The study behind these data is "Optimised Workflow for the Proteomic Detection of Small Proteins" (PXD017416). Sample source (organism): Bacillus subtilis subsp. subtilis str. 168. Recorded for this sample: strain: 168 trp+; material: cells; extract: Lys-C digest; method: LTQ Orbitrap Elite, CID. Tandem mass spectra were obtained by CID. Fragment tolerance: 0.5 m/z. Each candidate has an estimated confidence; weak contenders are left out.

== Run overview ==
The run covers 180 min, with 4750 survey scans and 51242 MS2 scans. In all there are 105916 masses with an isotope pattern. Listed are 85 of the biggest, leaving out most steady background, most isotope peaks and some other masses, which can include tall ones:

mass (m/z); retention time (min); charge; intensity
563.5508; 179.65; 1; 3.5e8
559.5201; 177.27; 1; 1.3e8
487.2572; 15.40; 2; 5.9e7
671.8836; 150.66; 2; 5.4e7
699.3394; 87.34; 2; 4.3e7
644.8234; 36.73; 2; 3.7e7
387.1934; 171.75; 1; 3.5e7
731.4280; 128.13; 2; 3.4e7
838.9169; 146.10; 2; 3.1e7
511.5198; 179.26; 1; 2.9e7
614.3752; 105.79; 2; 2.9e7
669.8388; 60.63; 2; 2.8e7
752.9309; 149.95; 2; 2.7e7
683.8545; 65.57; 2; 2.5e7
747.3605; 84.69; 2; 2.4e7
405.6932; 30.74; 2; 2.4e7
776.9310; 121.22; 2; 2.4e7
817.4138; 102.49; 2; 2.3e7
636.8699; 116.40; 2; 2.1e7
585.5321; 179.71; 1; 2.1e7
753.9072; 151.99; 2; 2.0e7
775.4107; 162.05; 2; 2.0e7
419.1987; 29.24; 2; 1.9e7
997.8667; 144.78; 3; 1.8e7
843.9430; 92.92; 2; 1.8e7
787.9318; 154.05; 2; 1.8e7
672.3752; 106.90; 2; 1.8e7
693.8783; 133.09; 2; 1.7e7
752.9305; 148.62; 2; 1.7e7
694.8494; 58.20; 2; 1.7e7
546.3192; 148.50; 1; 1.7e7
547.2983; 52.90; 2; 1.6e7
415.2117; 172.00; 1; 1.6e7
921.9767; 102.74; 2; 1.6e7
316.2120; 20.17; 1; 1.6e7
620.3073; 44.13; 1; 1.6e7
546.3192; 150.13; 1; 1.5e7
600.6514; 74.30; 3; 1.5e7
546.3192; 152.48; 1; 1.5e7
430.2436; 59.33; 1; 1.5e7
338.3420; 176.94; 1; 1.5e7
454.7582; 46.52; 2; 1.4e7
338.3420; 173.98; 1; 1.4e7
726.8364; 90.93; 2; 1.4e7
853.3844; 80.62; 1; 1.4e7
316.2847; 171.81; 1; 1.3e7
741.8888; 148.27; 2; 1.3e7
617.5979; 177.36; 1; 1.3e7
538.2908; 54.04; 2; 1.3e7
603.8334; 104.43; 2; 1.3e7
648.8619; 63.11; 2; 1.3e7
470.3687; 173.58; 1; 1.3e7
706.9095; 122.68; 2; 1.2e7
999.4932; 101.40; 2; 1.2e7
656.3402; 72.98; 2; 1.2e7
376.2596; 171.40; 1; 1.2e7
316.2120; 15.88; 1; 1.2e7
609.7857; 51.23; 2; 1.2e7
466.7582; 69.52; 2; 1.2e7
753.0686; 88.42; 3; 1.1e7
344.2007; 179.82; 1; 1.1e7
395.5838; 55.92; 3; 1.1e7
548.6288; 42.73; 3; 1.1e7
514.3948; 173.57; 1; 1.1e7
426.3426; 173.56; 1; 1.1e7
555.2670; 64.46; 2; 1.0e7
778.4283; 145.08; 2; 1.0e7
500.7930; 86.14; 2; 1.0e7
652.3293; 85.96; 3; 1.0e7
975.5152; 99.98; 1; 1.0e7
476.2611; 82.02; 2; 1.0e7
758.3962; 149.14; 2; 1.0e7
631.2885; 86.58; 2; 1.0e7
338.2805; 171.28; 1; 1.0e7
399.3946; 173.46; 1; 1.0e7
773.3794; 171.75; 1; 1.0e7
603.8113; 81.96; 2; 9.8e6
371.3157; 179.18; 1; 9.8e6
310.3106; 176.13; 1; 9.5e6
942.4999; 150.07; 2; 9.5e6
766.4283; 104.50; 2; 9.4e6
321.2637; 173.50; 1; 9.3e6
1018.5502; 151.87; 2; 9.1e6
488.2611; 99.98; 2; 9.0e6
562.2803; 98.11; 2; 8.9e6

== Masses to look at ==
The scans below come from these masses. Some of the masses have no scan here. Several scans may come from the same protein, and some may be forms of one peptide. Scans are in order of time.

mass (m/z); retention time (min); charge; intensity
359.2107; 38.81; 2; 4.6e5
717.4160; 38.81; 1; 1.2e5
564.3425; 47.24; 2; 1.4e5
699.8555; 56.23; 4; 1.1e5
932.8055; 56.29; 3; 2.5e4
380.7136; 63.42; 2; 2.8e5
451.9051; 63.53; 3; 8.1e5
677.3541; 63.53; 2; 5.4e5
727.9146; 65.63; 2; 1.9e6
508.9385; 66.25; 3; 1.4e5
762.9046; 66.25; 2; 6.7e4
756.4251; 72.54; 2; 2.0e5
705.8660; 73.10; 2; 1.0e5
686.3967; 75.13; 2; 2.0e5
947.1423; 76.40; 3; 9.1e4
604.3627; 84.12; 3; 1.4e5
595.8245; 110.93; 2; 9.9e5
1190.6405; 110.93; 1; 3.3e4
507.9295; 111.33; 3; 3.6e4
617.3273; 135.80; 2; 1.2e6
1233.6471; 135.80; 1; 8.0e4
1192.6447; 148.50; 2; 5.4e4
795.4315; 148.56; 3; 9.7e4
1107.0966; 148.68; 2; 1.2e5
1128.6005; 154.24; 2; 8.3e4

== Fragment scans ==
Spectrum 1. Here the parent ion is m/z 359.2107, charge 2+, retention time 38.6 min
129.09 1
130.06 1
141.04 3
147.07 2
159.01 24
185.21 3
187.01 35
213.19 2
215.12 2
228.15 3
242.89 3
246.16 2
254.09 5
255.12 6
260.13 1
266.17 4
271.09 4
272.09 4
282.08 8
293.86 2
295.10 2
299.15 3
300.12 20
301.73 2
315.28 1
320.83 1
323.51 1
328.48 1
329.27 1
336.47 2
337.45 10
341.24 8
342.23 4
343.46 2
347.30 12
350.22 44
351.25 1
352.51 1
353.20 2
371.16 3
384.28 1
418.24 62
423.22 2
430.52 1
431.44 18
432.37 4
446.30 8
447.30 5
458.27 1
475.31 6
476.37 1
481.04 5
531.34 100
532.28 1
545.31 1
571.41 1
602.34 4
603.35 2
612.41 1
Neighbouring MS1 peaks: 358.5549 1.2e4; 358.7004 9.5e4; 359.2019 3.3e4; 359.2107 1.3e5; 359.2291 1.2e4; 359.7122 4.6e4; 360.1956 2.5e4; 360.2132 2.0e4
Possible sequences: {"DALASIK": "very strong, 99%"}
Annotation: 531.34: y(5), 418.24: y(4), 350.22: prec-H2O^2, 187.01: b(2), 159.01: a(2), 300.12: b(3), 347.30: y(3), 282.08: b(3)-H2O, 272.09: a(3), 602.34: y(6), 266.17: y(5)^2, 371.16: b(4), 603.35: y(6) iso1, 532.28: y(5) iso1

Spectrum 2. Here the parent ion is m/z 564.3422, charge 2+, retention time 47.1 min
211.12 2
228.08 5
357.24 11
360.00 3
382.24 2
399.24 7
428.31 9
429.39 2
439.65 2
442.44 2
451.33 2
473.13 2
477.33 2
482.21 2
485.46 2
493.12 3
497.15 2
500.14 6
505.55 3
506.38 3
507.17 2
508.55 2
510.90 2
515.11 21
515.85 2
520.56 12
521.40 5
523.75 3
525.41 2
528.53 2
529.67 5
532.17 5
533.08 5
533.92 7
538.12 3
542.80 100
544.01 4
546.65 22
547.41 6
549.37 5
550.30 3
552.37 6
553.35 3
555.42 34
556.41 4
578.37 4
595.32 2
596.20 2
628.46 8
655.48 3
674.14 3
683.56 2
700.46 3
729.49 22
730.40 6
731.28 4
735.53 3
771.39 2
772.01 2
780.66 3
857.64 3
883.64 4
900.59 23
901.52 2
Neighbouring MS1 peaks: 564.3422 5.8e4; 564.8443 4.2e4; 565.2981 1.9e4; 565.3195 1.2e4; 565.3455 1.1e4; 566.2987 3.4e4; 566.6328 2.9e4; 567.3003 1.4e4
Possible sequences: {"VQK(carb)TISAPLK": "strong, 85%", "(carb)-VQKTISAPLK": "very weak, 5%"}
Annotation (top candidate): 555.42: prec-H2O^2, 900.59: y(8), 729.49: y(7), 515.11: y(9)^2, 357.24: y(3), 428.31: y(4), 628.46: y(6), 399.24: b(3), 730.40: y(7) iso1, 228.08: b(2), 700.46: b(6), 901.52: y(8) iso1, 771.39: b(7), 595.32: b(5)-H2O, 382.24: b(3)-NH3, 482.21: b(4)-H2O, 211.12: b(2)-NH3, 429.39: y(4) iso1

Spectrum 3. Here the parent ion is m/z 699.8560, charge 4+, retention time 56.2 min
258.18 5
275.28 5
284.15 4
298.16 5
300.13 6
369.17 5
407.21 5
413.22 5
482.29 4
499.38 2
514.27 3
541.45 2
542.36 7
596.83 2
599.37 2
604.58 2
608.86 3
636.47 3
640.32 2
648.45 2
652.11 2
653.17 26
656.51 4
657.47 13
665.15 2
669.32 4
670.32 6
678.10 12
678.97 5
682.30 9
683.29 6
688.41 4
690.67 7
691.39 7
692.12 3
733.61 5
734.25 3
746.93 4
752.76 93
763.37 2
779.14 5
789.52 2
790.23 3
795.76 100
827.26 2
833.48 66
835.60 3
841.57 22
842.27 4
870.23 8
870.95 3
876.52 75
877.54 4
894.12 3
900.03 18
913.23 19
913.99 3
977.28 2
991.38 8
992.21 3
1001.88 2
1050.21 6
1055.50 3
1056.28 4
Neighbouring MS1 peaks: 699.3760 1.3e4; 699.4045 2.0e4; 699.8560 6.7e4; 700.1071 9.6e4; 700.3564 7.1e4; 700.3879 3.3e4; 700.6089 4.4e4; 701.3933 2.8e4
Possible sequences: {"VAELEGVPGASATRERGSGFHNIADQK": "very strong, 99%"}
Annotation: 795.76: y(23)^3, 752.76: y(22)^3, 876.52: y(25)^3, 833.48: y(24)^3, 913.23: b(19)^2, 900.03: y(26)^3, 542.36: b(5), 1050.21: y(20)^2, 275.28: y(2), 688.41: y(6), 599.37: b(6)

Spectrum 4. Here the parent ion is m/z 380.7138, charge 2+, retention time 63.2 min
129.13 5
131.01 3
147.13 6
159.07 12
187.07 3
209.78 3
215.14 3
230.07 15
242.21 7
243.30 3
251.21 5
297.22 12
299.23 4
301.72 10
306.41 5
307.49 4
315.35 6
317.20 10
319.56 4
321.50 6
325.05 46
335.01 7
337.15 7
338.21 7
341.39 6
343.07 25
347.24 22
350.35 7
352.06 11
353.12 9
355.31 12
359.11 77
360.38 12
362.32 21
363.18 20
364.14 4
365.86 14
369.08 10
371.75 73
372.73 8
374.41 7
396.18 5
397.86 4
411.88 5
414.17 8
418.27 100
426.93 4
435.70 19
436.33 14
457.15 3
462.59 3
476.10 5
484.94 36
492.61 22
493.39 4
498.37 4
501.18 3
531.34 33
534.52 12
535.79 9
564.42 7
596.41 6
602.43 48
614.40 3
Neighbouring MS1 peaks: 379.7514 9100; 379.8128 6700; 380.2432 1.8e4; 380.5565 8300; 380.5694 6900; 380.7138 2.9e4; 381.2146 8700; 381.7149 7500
Relative to scan 1, this peptide measures about 43.01 Da heavier. The peaks in common include that scan's y(3), y(4), y(5) and y(6). Shifted by that mass: scan 1's b(2) to 230.07, b(3) to 343.07, b(4) to 414.17.
Possible sequences: {"(carb)-DALASIK": "moderate, 80%", "another sequence or form": "very weak, 20%"}
Annotation: 418.27: y(4), 371.75: prec-H2O^2, 602.43: y(6), 325.05: b(3)-H2O, 531.34: y(5), 343.07: b(3), 347.24: y(3), 230.07: b(2), 159.07: b(1), 301.72: y(6)^2, 414.17: b(4), 242.21: y(2)-H2O, 147.13: y(1), 129.13: y(1)-H2O, 396.18: b(4)-H2O, 614.40: b(6), 501.18: b(5), 131.01: a(1)

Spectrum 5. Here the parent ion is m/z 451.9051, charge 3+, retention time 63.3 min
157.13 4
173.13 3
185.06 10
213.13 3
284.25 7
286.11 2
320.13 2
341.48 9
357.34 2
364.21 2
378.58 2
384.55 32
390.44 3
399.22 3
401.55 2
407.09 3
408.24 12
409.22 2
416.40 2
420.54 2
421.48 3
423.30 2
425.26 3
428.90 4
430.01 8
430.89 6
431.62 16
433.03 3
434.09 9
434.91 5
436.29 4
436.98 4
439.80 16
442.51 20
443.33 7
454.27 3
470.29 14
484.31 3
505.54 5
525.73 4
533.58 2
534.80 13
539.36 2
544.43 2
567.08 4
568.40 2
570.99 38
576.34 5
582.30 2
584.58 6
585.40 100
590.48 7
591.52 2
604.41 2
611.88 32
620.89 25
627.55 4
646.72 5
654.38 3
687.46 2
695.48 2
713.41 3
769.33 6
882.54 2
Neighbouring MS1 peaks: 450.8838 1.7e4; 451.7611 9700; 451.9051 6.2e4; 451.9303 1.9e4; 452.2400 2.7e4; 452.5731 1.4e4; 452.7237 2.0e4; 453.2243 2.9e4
Possible sequences: {"LATEAADDILHGK": "very strong, 99%"}
Annotation: 585.40: y(11)^2, 611.88: y(12)-H2O^2, 620.89: y(12)^2, 470.29: y(9)^2, 534.80: y(10)^2, 185.06: b(2), 341.48: y(6)^2 or y(3), 157.13: a(2), 436.29: y(4)-H2O, 399.22: y(7)^2, 454.27: y(4), 286.11: b(3)

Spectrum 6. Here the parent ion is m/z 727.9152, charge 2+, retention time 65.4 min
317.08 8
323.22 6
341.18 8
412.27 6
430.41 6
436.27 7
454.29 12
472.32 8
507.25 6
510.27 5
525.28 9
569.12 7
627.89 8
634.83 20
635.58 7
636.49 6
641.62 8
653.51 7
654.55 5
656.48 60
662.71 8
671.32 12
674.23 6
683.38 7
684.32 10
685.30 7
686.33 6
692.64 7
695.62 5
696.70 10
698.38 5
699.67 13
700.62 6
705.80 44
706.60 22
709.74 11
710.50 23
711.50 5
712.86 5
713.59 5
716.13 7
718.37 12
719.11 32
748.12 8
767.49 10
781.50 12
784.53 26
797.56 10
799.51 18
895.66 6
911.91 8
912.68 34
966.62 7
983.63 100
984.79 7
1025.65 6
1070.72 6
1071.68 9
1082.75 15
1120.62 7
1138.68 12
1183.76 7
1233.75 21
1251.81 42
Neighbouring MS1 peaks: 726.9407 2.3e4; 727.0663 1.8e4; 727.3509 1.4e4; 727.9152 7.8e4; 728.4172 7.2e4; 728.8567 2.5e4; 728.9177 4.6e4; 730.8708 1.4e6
Possible sequences: {"LSATVAQQPELIGK": "very strong, 99%"}
Annotation: 983.63: y(9), 656.48: y(6), 1251.81: b(12), 912.68: y(8), 719.11: prec-H2O^2, 784.53: y(7), 1233.75: b(12)-H2O, 799.51: b(8), 1082.75: y(10), 454.29: b(5)-H2O, 671.32: b(7) or y(13)^2, 781.50: b(8)-H2O, 1138.68: b(11), 767.49: y(7)-NH3, 525.28: b(6)-H2O, 627.89: y(12)^2, 472.32: b(5), 966.62: y(9)-NH3, 653.51: b(7)-H2O, 1183.76: y(11), 1120.62: b(11)-H2O, 984.79: y(9) iso1, 1025.65: b(10), 895.66: y(8)-NH3, 412.27: y(4)-H2O, 430.41: y(4)

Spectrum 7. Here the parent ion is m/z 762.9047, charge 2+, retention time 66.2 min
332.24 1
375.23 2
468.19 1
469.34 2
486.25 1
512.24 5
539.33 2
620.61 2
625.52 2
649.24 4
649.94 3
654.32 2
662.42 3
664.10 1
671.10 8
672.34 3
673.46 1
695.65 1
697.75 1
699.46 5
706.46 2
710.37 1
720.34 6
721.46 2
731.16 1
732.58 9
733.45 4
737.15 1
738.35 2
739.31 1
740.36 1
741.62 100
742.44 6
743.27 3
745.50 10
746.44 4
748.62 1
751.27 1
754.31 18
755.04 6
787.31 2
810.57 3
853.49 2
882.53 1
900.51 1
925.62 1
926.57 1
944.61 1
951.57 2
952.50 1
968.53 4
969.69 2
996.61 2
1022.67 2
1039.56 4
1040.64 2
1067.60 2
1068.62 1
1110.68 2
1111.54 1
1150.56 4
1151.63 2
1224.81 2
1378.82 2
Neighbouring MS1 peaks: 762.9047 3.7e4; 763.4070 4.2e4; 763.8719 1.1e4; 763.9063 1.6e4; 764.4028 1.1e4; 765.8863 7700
Compared with scan 5, this peptide measures about 171.10 Da heavier. Shifted by that mass, divided by the ion's charge: scan 5's y(10)^2 to 620.61 (y(11)^2 here), y(11)^2 to 671.10 (y(12)^2 here), y(12)^2 to 706.46 (y(13)^2 here).
Possible sequences: {"LATEAADDILHGK(carb)K": "strong, 85%", "another sequence or form": "very weak, 15%"}
Annotation: 671.10: y(12)^2, 512.24: y(4), 1039.56: y(9), 1150.56: b(11), 968.53: y(8), 672.34: b(7), 738.35: y(6), 706.46: y(13)^2, 853.49: y(7), 620.61: y(11)^2, 375.23: y(3), 951.57: y(8)-NH3, 1040.64: y(9) iso1, 969.69: y(8) iso1, 1151.63: b(11) iso1, 673.46: b(7) iso1, 739.31: y(6) iso1, 952.50: y(8)-NH3 iso1

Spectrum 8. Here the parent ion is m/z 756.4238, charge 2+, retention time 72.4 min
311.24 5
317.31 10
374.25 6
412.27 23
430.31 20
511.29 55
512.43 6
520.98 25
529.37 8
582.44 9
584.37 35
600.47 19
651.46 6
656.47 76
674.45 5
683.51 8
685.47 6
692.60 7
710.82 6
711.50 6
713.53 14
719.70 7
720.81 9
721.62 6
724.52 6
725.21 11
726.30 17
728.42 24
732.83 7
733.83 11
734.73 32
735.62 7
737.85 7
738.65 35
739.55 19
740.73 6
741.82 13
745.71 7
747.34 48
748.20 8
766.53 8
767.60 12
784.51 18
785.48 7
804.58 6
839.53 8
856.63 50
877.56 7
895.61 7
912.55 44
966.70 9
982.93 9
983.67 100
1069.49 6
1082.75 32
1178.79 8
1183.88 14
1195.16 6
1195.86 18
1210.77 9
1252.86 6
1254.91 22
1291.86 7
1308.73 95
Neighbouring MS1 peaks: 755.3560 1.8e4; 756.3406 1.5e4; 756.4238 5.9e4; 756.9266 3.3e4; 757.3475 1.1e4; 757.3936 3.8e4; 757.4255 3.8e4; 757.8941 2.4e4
Relative to scan 6, the neutral mass is about 57.02 Da heavier. Recurring here: that scan's y(6), y(7), y(8), y(9), y(10) and y(11). Shifted by that mass: scan 6's b(5) to 529.37, b(8) to 856.63, b(11) to 1195.86, b(12) to 1308.73.
Possible sequences: {"(cam)-LSATVAQQPELIGK": "weak, 60%", "another sequence or form": "weak, 40%"}
Annotation: 983.67: y(9), 1308.73: b(12), 656.47: y(6), 511.29: b(5)-H2O, 856.63: b(8), 747.34: prec-H2O^2, 912.55: y(8), 1082.75: y(10), 728.42: b(7), 412.27: b(4)-H2O or y(4)-H2O, 1254.91: y(12), 430.31: b(4) or y(4), 600.47: b(6), 784.51: y(7), 1195.86: b(11), 1183.88: y(11), 767.60: y(7)-NH3, 317.31: y(3), 582.44: b(6)-H2O, 966.70: y(9)-NH3, 529.37: b(5), 766.53: y(7)-H2O, 839.53: b(8)-NH3, 1178.79: b(11)-NH3, 1291.86: b(12)-NH3, 895.61: y(8)-NH3, 785.48: y(7) iso1, 512.43: b(5)-H2O iso1, 711.50: b(7)-NH3, 311.24: b(3)-H2O

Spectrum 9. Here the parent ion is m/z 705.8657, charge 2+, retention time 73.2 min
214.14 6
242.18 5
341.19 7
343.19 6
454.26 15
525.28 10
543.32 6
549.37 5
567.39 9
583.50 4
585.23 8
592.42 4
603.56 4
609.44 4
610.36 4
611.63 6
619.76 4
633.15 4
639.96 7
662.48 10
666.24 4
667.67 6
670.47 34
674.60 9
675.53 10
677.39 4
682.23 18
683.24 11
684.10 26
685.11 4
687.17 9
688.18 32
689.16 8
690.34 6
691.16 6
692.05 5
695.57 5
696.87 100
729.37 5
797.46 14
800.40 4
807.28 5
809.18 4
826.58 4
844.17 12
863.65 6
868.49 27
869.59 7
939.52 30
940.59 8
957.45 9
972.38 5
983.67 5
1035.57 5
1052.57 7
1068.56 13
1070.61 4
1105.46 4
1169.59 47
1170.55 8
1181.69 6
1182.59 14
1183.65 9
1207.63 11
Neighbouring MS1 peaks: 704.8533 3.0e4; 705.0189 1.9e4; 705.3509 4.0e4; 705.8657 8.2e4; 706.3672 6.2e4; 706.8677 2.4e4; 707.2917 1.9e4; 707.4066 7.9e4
Possible sequences: {"(cam)-LATEAADDILHGK": "moderate, 65%", "another sequence or form": "very weak, 35%"}
Annotation: 696.87: prec-H2O^2, 1169.59: y(11), 939.52: y(9), 868.49: y(8), 454.26: y(4) or b(4)-H2O, 797.46: y(7), 1068.56: y(10), 1207.63: b(11), 525.28: b(5)-H2O, 567.39: y(5), 957.45: b(9), 940.59: y(9) iso1, 1170.55: y(11) iso1, 869.59: y(8) iso1, 341.19: y(3), 1052.57: b(10)-H2O, 543.32: b(5), 214.14: a(2), 343.19: b(3), 549.37: y(5)-H2O, 242.18: b(2), 729.37: b(7), 1070.61: b(10)

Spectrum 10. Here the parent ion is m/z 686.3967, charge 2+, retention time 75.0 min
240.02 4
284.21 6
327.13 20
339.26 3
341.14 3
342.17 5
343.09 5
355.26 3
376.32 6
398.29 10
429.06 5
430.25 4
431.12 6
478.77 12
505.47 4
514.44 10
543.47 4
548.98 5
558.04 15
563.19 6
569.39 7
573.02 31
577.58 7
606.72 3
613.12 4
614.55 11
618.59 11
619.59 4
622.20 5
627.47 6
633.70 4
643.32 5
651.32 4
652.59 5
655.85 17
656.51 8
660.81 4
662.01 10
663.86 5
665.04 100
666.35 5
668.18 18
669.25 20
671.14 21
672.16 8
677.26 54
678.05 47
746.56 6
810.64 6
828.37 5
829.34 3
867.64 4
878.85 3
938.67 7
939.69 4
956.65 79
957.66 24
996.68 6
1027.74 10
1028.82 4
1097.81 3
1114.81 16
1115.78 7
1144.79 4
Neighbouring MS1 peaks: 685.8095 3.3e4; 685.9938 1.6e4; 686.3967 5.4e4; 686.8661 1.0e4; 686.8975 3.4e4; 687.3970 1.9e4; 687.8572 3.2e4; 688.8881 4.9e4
Possible sequences: {"(carb)-TISAPLKLETQK": "strong, 85%", "another sequence or form": "very weak, 15%"}
Annotation: 956.65: y(8), 677.26: prec-H2O^2, 957.66: y(8) iso1, 327.13: b(3)-H2O, 1114.81: y(10), 558.04: y(10)^2, 478.77: y(8)^2, 618.59: y(5), 614.55: y(11)^2, 398.29: b(4)-H2O, 1027.74: y(9), 514.44: y(9)^2, 938.67: y(8)-H2O, 1115.78: y(10) iso1, 746.56: y(6), 996.68: b(9), 376.32: y(3), 1028.82: y(9) iso1, 505.47: y(4), 619.59: y(5) iso1, 867.64: b(8)

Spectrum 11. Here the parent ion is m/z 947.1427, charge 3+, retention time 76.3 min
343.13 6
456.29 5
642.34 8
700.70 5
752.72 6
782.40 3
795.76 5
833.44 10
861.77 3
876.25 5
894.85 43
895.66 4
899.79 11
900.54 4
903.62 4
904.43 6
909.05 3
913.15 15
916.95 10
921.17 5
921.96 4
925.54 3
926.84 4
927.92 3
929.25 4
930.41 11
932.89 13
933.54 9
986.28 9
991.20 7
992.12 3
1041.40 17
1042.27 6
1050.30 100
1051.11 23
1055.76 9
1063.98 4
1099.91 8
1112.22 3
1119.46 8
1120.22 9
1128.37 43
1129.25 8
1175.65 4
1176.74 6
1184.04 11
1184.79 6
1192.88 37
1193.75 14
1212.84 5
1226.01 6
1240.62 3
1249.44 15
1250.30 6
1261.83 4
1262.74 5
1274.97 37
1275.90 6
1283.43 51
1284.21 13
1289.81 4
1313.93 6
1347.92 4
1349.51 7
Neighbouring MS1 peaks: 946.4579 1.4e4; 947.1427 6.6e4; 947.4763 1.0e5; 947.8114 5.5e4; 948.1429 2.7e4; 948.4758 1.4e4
Possible sequences: {"(carb)-VAELEGVPGASATRERGSGFHNIADQK": "weak, 40%", "another sequence or form": "weak, 60%"}
Annotation: 1050.30: y(20)^2, 1283.43: b(25)^2, 1128.37: y(22)^2, 1192.88: y(23)^2, 1041.40: y(20)-H2O^2 or y(20)-NH3^2, 1249.44: y(24)^2, 899.79: y(26)^3, 1184.04: y(23)-NH3^2 or y(23)-H2O^2, 833.44: y(24)^3, 1099.91: y(21)^2, 1119.46: y(22)-H2O^2 or y(22)-NH3^2, 642.34: b(6), 343.13: b(3), 1313.93: y(25)^2, 456.29: b(4)

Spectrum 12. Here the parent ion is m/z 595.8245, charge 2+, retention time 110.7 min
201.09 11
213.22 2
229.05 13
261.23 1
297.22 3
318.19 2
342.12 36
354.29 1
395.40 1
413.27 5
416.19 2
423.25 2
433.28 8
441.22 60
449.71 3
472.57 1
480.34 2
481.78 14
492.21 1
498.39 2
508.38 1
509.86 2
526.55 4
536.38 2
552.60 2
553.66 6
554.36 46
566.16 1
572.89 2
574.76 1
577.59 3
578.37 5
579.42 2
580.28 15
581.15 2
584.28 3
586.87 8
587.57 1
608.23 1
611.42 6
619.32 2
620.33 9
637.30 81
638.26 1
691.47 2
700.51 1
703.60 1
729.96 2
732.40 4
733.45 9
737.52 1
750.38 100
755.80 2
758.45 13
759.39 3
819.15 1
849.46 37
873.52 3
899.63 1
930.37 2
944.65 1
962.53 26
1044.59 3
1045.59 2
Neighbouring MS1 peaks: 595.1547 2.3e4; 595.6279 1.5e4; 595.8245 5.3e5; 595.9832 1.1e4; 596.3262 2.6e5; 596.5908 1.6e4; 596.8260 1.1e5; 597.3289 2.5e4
Possible sequences: {"DILVIGFDGNK": "very strong, 99%"}
Annotation: 750.38: y(7), 637.30: y(6), 441.22: b(4), 554.36: b(5), 849.46: y(8), 342.12: b(3), 962.53: y(9), 580.28: y(5), 481.78: y(9)^2, 758.45: b(7), 229.05: b(2), 201.09: a(2), 620.33: y(6)-NH3, 733.45: y(7)-NH3, 586.87: prec-H2O^2, 433.28: y(4), 611.42: b(6), 413.27: a(4), 732.40: y(7)-H2O, 1044.59: b(10), 873.52: b(8), 759.39: b(7) iso1, 536.38: b(5)-H2O, 423.25: b(4)-H2O, 1045.59: b(10) iso1, 581.15: y(5) iso1, 638.26: y(6) iso1

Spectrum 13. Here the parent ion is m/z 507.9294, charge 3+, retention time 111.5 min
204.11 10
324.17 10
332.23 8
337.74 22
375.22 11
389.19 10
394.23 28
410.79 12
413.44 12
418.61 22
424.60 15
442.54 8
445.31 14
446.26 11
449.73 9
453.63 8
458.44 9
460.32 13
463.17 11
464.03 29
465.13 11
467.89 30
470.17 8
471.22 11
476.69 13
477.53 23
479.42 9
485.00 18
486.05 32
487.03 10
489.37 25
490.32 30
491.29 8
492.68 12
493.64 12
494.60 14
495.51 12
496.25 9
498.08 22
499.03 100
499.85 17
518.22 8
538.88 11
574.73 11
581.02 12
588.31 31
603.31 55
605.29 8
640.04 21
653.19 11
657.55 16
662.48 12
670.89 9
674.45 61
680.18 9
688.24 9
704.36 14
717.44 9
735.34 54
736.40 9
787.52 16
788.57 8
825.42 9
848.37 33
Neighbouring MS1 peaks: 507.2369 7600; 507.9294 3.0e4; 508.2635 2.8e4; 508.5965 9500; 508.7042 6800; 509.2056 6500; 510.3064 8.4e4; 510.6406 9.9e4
Possible sequences: {"GGEMAAAFIADK(carb)LGK": "strong, 85%", "another sequence or form": "very weak, 15%"}
Annotation: 674.45: y(6), 603.31: y(5) or b(12)^2, 735.34: b(8), 848.37: b(9), 588.31: b(7), 467.89: y(8)^2, 394.23: y(7)^2, 640.04: y(12)^2, 787.52: y(7), 704.36: y(13)^2, 460.32: b(10)^2, 538.88: y(10)^2, 375.22: b(4), 204.11: y(2), 736.40: b(8) iso1, 788.57: y(7) iso1

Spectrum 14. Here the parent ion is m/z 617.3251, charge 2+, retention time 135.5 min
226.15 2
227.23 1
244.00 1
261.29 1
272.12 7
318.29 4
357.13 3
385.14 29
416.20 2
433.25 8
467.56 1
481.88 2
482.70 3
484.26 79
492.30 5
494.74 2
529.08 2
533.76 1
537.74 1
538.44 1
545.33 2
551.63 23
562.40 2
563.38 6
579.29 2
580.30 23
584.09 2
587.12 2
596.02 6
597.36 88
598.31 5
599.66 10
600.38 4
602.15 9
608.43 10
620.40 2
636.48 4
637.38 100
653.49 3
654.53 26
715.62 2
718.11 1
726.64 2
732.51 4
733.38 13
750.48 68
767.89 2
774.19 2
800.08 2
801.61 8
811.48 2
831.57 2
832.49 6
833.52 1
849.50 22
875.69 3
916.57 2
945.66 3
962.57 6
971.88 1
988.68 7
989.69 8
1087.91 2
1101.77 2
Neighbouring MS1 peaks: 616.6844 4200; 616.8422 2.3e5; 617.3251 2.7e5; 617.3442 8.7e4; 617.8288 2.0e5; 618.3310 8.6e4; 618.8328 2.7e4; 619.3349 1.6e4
Against scan 12, this peptide measures about 43.00 Da heavier. Recurring here: that scan's y(4), y(5), y(6), y(7), y(8), y(9) and y(9)^2. Moved by the same mass: that scan's b(2) to 272.12, b(3) to 385.14, b(4) to 484.26, b(5) to 597.36, b(6) to 654.53.
Possible sequences: {"(carb)-DILVIGFDGNK": "strong, 90%"}
Annotation: 637.38: y(6), 597.36: b(5), 484.26: b(4), 750.48: y(7), 385.14: b(3), 654.53: b(6), 580.30: y(5), 849.50: y(8), 733.38: y(7)-NH3, 608.43: prec-H2O^2, 801.61: b(7), 433.25: y(4), 272.12: b(2), 563.38: y(5)-NH3, 962.57: y(9), 832.49: y(8)-NH3, 598.31: b(5) iso1, 636.48: b(6)-H2O, 318.29: y(3), 732.51: y(7)-H2O, 620.40: y(6)-NH3, 481.88: y(9)^2, 831.57: y(8)-H2O, 916.57: b(8), 833.52: y(8)-NH3 iso1

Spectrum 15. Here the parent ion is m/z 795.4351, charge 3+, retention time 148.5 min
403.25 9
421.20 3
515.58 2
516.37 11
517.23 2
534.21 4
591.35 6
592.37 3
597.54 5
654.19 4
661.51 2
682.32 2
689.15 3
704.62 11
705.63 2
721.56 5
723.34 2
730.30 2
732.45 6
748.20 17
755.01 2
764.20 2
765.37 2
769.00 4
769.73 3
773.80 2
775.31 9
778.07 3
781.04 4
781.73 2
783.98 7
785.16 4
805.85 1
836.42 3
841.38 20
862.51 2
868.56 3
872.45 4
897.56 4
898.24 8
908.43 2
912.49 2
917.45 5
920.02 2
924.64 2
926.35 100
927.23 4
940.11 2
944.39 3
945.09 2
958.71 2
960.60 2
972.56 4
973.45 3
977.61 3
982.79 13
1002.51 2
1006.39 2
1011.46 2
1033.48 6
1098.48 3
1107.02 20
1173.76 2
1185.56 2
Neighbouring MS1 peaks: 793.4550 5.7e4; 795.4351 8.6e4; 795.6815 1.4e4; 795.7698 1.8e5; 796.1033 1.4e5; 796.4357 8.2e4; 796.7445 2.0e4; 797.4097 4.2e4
Possible sequences: {"(carb)-EFTIGLSVSTLNNPFFVSLKK": "strong, 85%", "another sequence or form": "very weak, 15%"}
Annotation: 926.35: y(17)^2, 1107.02: y(20)^2, 841.38: y(15)^2, 748.20: y(13)^2, 982.79: y(18)^2, 704.62: y(12)^2 or b(6), 516.37: b(4)-H2O, 403.25: b(3)-H2O, 591.35: b(5), 597.54: y(10)^2, 721.56: y(6), 534.21: b(4), 977.61: b(9), 421.20: b(3), 592.37: b(5) iso1, 868.56: y(7), 517.23: b(4)-H2O iso1

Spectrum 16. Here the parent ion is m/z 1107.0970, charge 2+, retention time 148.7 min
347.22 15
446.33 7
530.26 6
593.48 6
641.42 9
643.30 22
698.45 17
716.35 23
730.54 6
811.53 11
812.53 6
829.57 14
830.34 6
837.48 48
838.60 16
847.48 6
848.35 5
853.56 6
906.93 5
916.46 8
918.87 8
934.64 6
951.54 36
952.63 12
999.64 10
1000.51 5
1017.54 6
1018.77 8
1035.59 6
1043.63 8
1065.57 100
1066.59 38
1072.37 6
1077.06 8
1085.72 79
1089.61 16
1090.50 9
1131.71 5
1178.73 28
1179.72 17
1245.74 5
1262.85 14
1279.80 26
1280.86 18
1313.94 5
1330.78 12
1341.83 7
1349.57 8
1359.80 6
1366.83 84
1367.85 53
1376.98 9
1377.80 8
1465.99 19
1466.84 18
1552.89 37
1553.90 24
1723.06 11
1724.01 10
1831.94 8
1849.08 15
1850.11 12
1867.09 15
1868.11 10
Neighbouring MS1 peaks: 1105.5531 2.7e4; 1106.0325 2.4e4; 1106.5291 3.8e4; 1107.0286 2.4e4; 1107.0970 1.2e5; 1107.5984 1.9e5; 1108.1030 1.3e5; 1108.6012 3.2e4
Possible sequences: {"EFTIGLSVSTLNNPFFVSLK": "very strong, 99%"}
Annotation: 1065.57: y(9), 1366.83: y(12), 1367.85: y(12) iso1, 837.48: y(7), 1066.59: y(9) iso1, 1552.89: y(14), 951.54: y(8), 1178.73: y(10), 1279.80: y(11), 1553.90: y(14) iso1, 643.30: b(6)-H2O, 1465.99: y(13), 1466.84: y(13) iso1, 1280.86: y(11) iso1, 1179.72: y(10) iso1, 838.60: y(7) iso1, 1849.08: b(17)-H2O, 1867.09: b(17), 347.22: y(3), 829.57: b(8)-H2O, 1262.85: b(12) or y(11)-NH3, 1850.11: b(17)-H2O iso1, 952.63: y(8) iso1, 1723.06: y(16), 1868.11: b(17) iso1, 1724.01: y(16) iso1, 1376.98: b(13), 916.46: b(9)-H2O, 918.87: y(17)^2, 1377.80: b(13) iso1, 446.33: y(4), 1017.54: b(10)-H2O, 847.48: b(8), 730.54: b(7)-H2O, 593.48: y(5), 530.26: b(5)-H2O, 1359.80: b(13)-NH3, 1035.59: b(10), 1131.71: b(11)-NH3, 1245.74: b(12)-NH3

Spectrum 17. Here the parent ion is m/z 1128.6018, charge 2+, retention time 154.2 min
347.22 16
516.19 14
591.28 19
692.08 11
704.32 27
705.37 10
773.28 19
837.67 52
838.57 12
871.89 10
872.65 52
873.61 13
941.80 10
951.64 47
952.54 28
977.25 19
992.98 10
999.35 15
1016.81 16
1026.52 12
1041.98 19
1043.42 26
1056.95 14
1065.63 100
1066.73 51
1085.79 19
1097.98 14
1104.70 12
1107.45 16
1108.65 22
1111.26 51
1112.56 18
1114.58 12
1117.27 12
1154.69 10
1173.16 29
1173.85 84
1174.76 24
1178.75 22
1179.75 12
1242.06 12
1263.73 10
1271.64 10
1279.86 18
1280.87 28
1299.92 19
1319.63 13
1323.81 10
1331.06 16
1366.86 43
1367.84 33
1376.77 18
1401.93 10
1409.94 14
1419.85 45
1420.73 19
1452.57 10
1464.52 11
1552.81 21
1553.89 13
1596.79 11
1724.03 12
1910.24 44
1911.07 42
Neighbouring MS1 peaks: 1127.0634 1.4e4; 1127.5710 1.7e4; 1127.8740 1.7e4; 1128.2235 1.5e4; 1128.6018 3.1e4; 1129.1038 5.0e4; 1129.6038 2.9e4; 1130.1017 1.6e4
Possible sequences: {"(carb)-EFTIGLSVSTLNNPFFVSLK": "weak, 40%", "another sequence or form": "weak, 60%"}
Annotation: 1065.63: y(9), 1173.85: b(11)-H2O, 837.67: y(7), 872.65: b(8)-H2O, 1066.73: y(9) iso1, 951.64: y(8), 1419.85: b(13), 1910.24: b(17), 1366.86: y(12), 1911.07: b(17) iso1, 1367.84: y(12) iso1, 952.54: y(8) iso1, 704.32: b(6), 1174.76: b(11)-H2O iso1, 1178.75: y(10), 1552.81: y(14), 591.28: b(5), 1420.73: b(13) iso1, 773.28: b(7)-H2O, 1279.86: y(11), 347.22: y(3), 516.19: b(4)-H2O, 1553.89: y(14) iso1, 873.61: b(8)-H2O iso1, 1179.75: y(10) iso1, 838.57: y(7) iso1, 705.37: b(6) iso1, 1401.93: b(13)-H2O

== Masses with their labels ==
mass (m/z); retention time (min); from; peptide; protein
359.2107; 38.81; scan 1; DALASIK; rbsB
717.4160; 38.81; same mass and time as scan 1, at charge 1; DALASIK; rbsB
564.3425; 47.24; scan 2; VQK(carb)TISAPLK (site uncertain); rbsB
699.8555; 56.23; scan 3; VAELEGVPGASATRERGSGFHNIADQK; rbsB
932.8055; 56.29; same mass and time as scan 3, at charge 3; VAELEGVPGASATRERGSGFHNIADQK; rbsB
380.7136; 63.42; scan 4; (carb)-DALASIK (uncertain); rbsB, if the peptide is right
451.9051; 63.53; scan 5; LATEAADDILHGK; rbsB
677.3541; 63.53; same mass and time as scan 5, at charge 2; LATEAADDILHGK; rbsB
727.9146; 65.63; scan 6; LSATVAQQPELIGK; rbsB
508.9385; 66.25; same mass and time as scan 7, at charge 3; LATEAADDILHGK(carb)K; rbsB
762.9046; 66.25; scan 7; LATEAADDILHGK(carb)K; rbsB
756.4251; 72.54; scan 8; (cam)-LSATVAQQPELIGK (uncertain); rbsB, if the peptide is right
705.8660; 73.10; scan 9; (cam)-LATEAADDILHGK (uncertain); rbsB, if the peptide is right
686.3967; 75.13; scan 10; (carb)-TISAPLKLETQK; rbsB
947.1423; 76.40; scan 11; (carb)-VAELEGVPGASATRERGSGFHNIADQK (only a guess); rbsB, if the peptide is right
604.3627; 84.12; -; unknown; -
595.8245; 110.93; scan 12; DILVIGFDGNK; rbsB
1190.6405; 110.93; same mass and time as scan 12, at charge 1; DILVIGFDGNK; rbsB
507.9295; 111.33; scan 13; GGEMAAAFIADK(carb)LGK; rbsB
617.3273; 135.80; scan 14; (carb)-DILVIGFDGNK; rbsB
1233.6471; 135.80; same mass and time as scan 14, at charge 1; (carb)-DILVIGFDGNK; rbsB
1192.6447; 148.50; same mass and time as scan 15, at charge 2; (carb)-EFTIGLSVSTLNNPFFVSLKK; rbsB
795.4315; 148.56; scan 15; (carb)-EFTIGLSVSTLNNPFFVSLKK; rbsB
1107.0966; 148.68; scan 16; EFTIGLSVSTLNNPFFVSLK; rbsB
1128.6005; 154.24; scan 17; (carb)-EFTIGLSVSTLNNPFFVSLK (only a guess); rbsB, if the peptide is right

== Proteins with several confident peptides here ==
- Scans 1, 2, 3, 5, 6, 7, 10, 12, 13, 14, 15 and 16: 11 peptides of Ribose import binding protein RbsB (rbsB, P36949). These scans cover residues 37-57, 144-158, 162-188, 242-259 and 263-305 of its 305 residues. Scans 4, 8, 9, 11 and 17 may belong here too.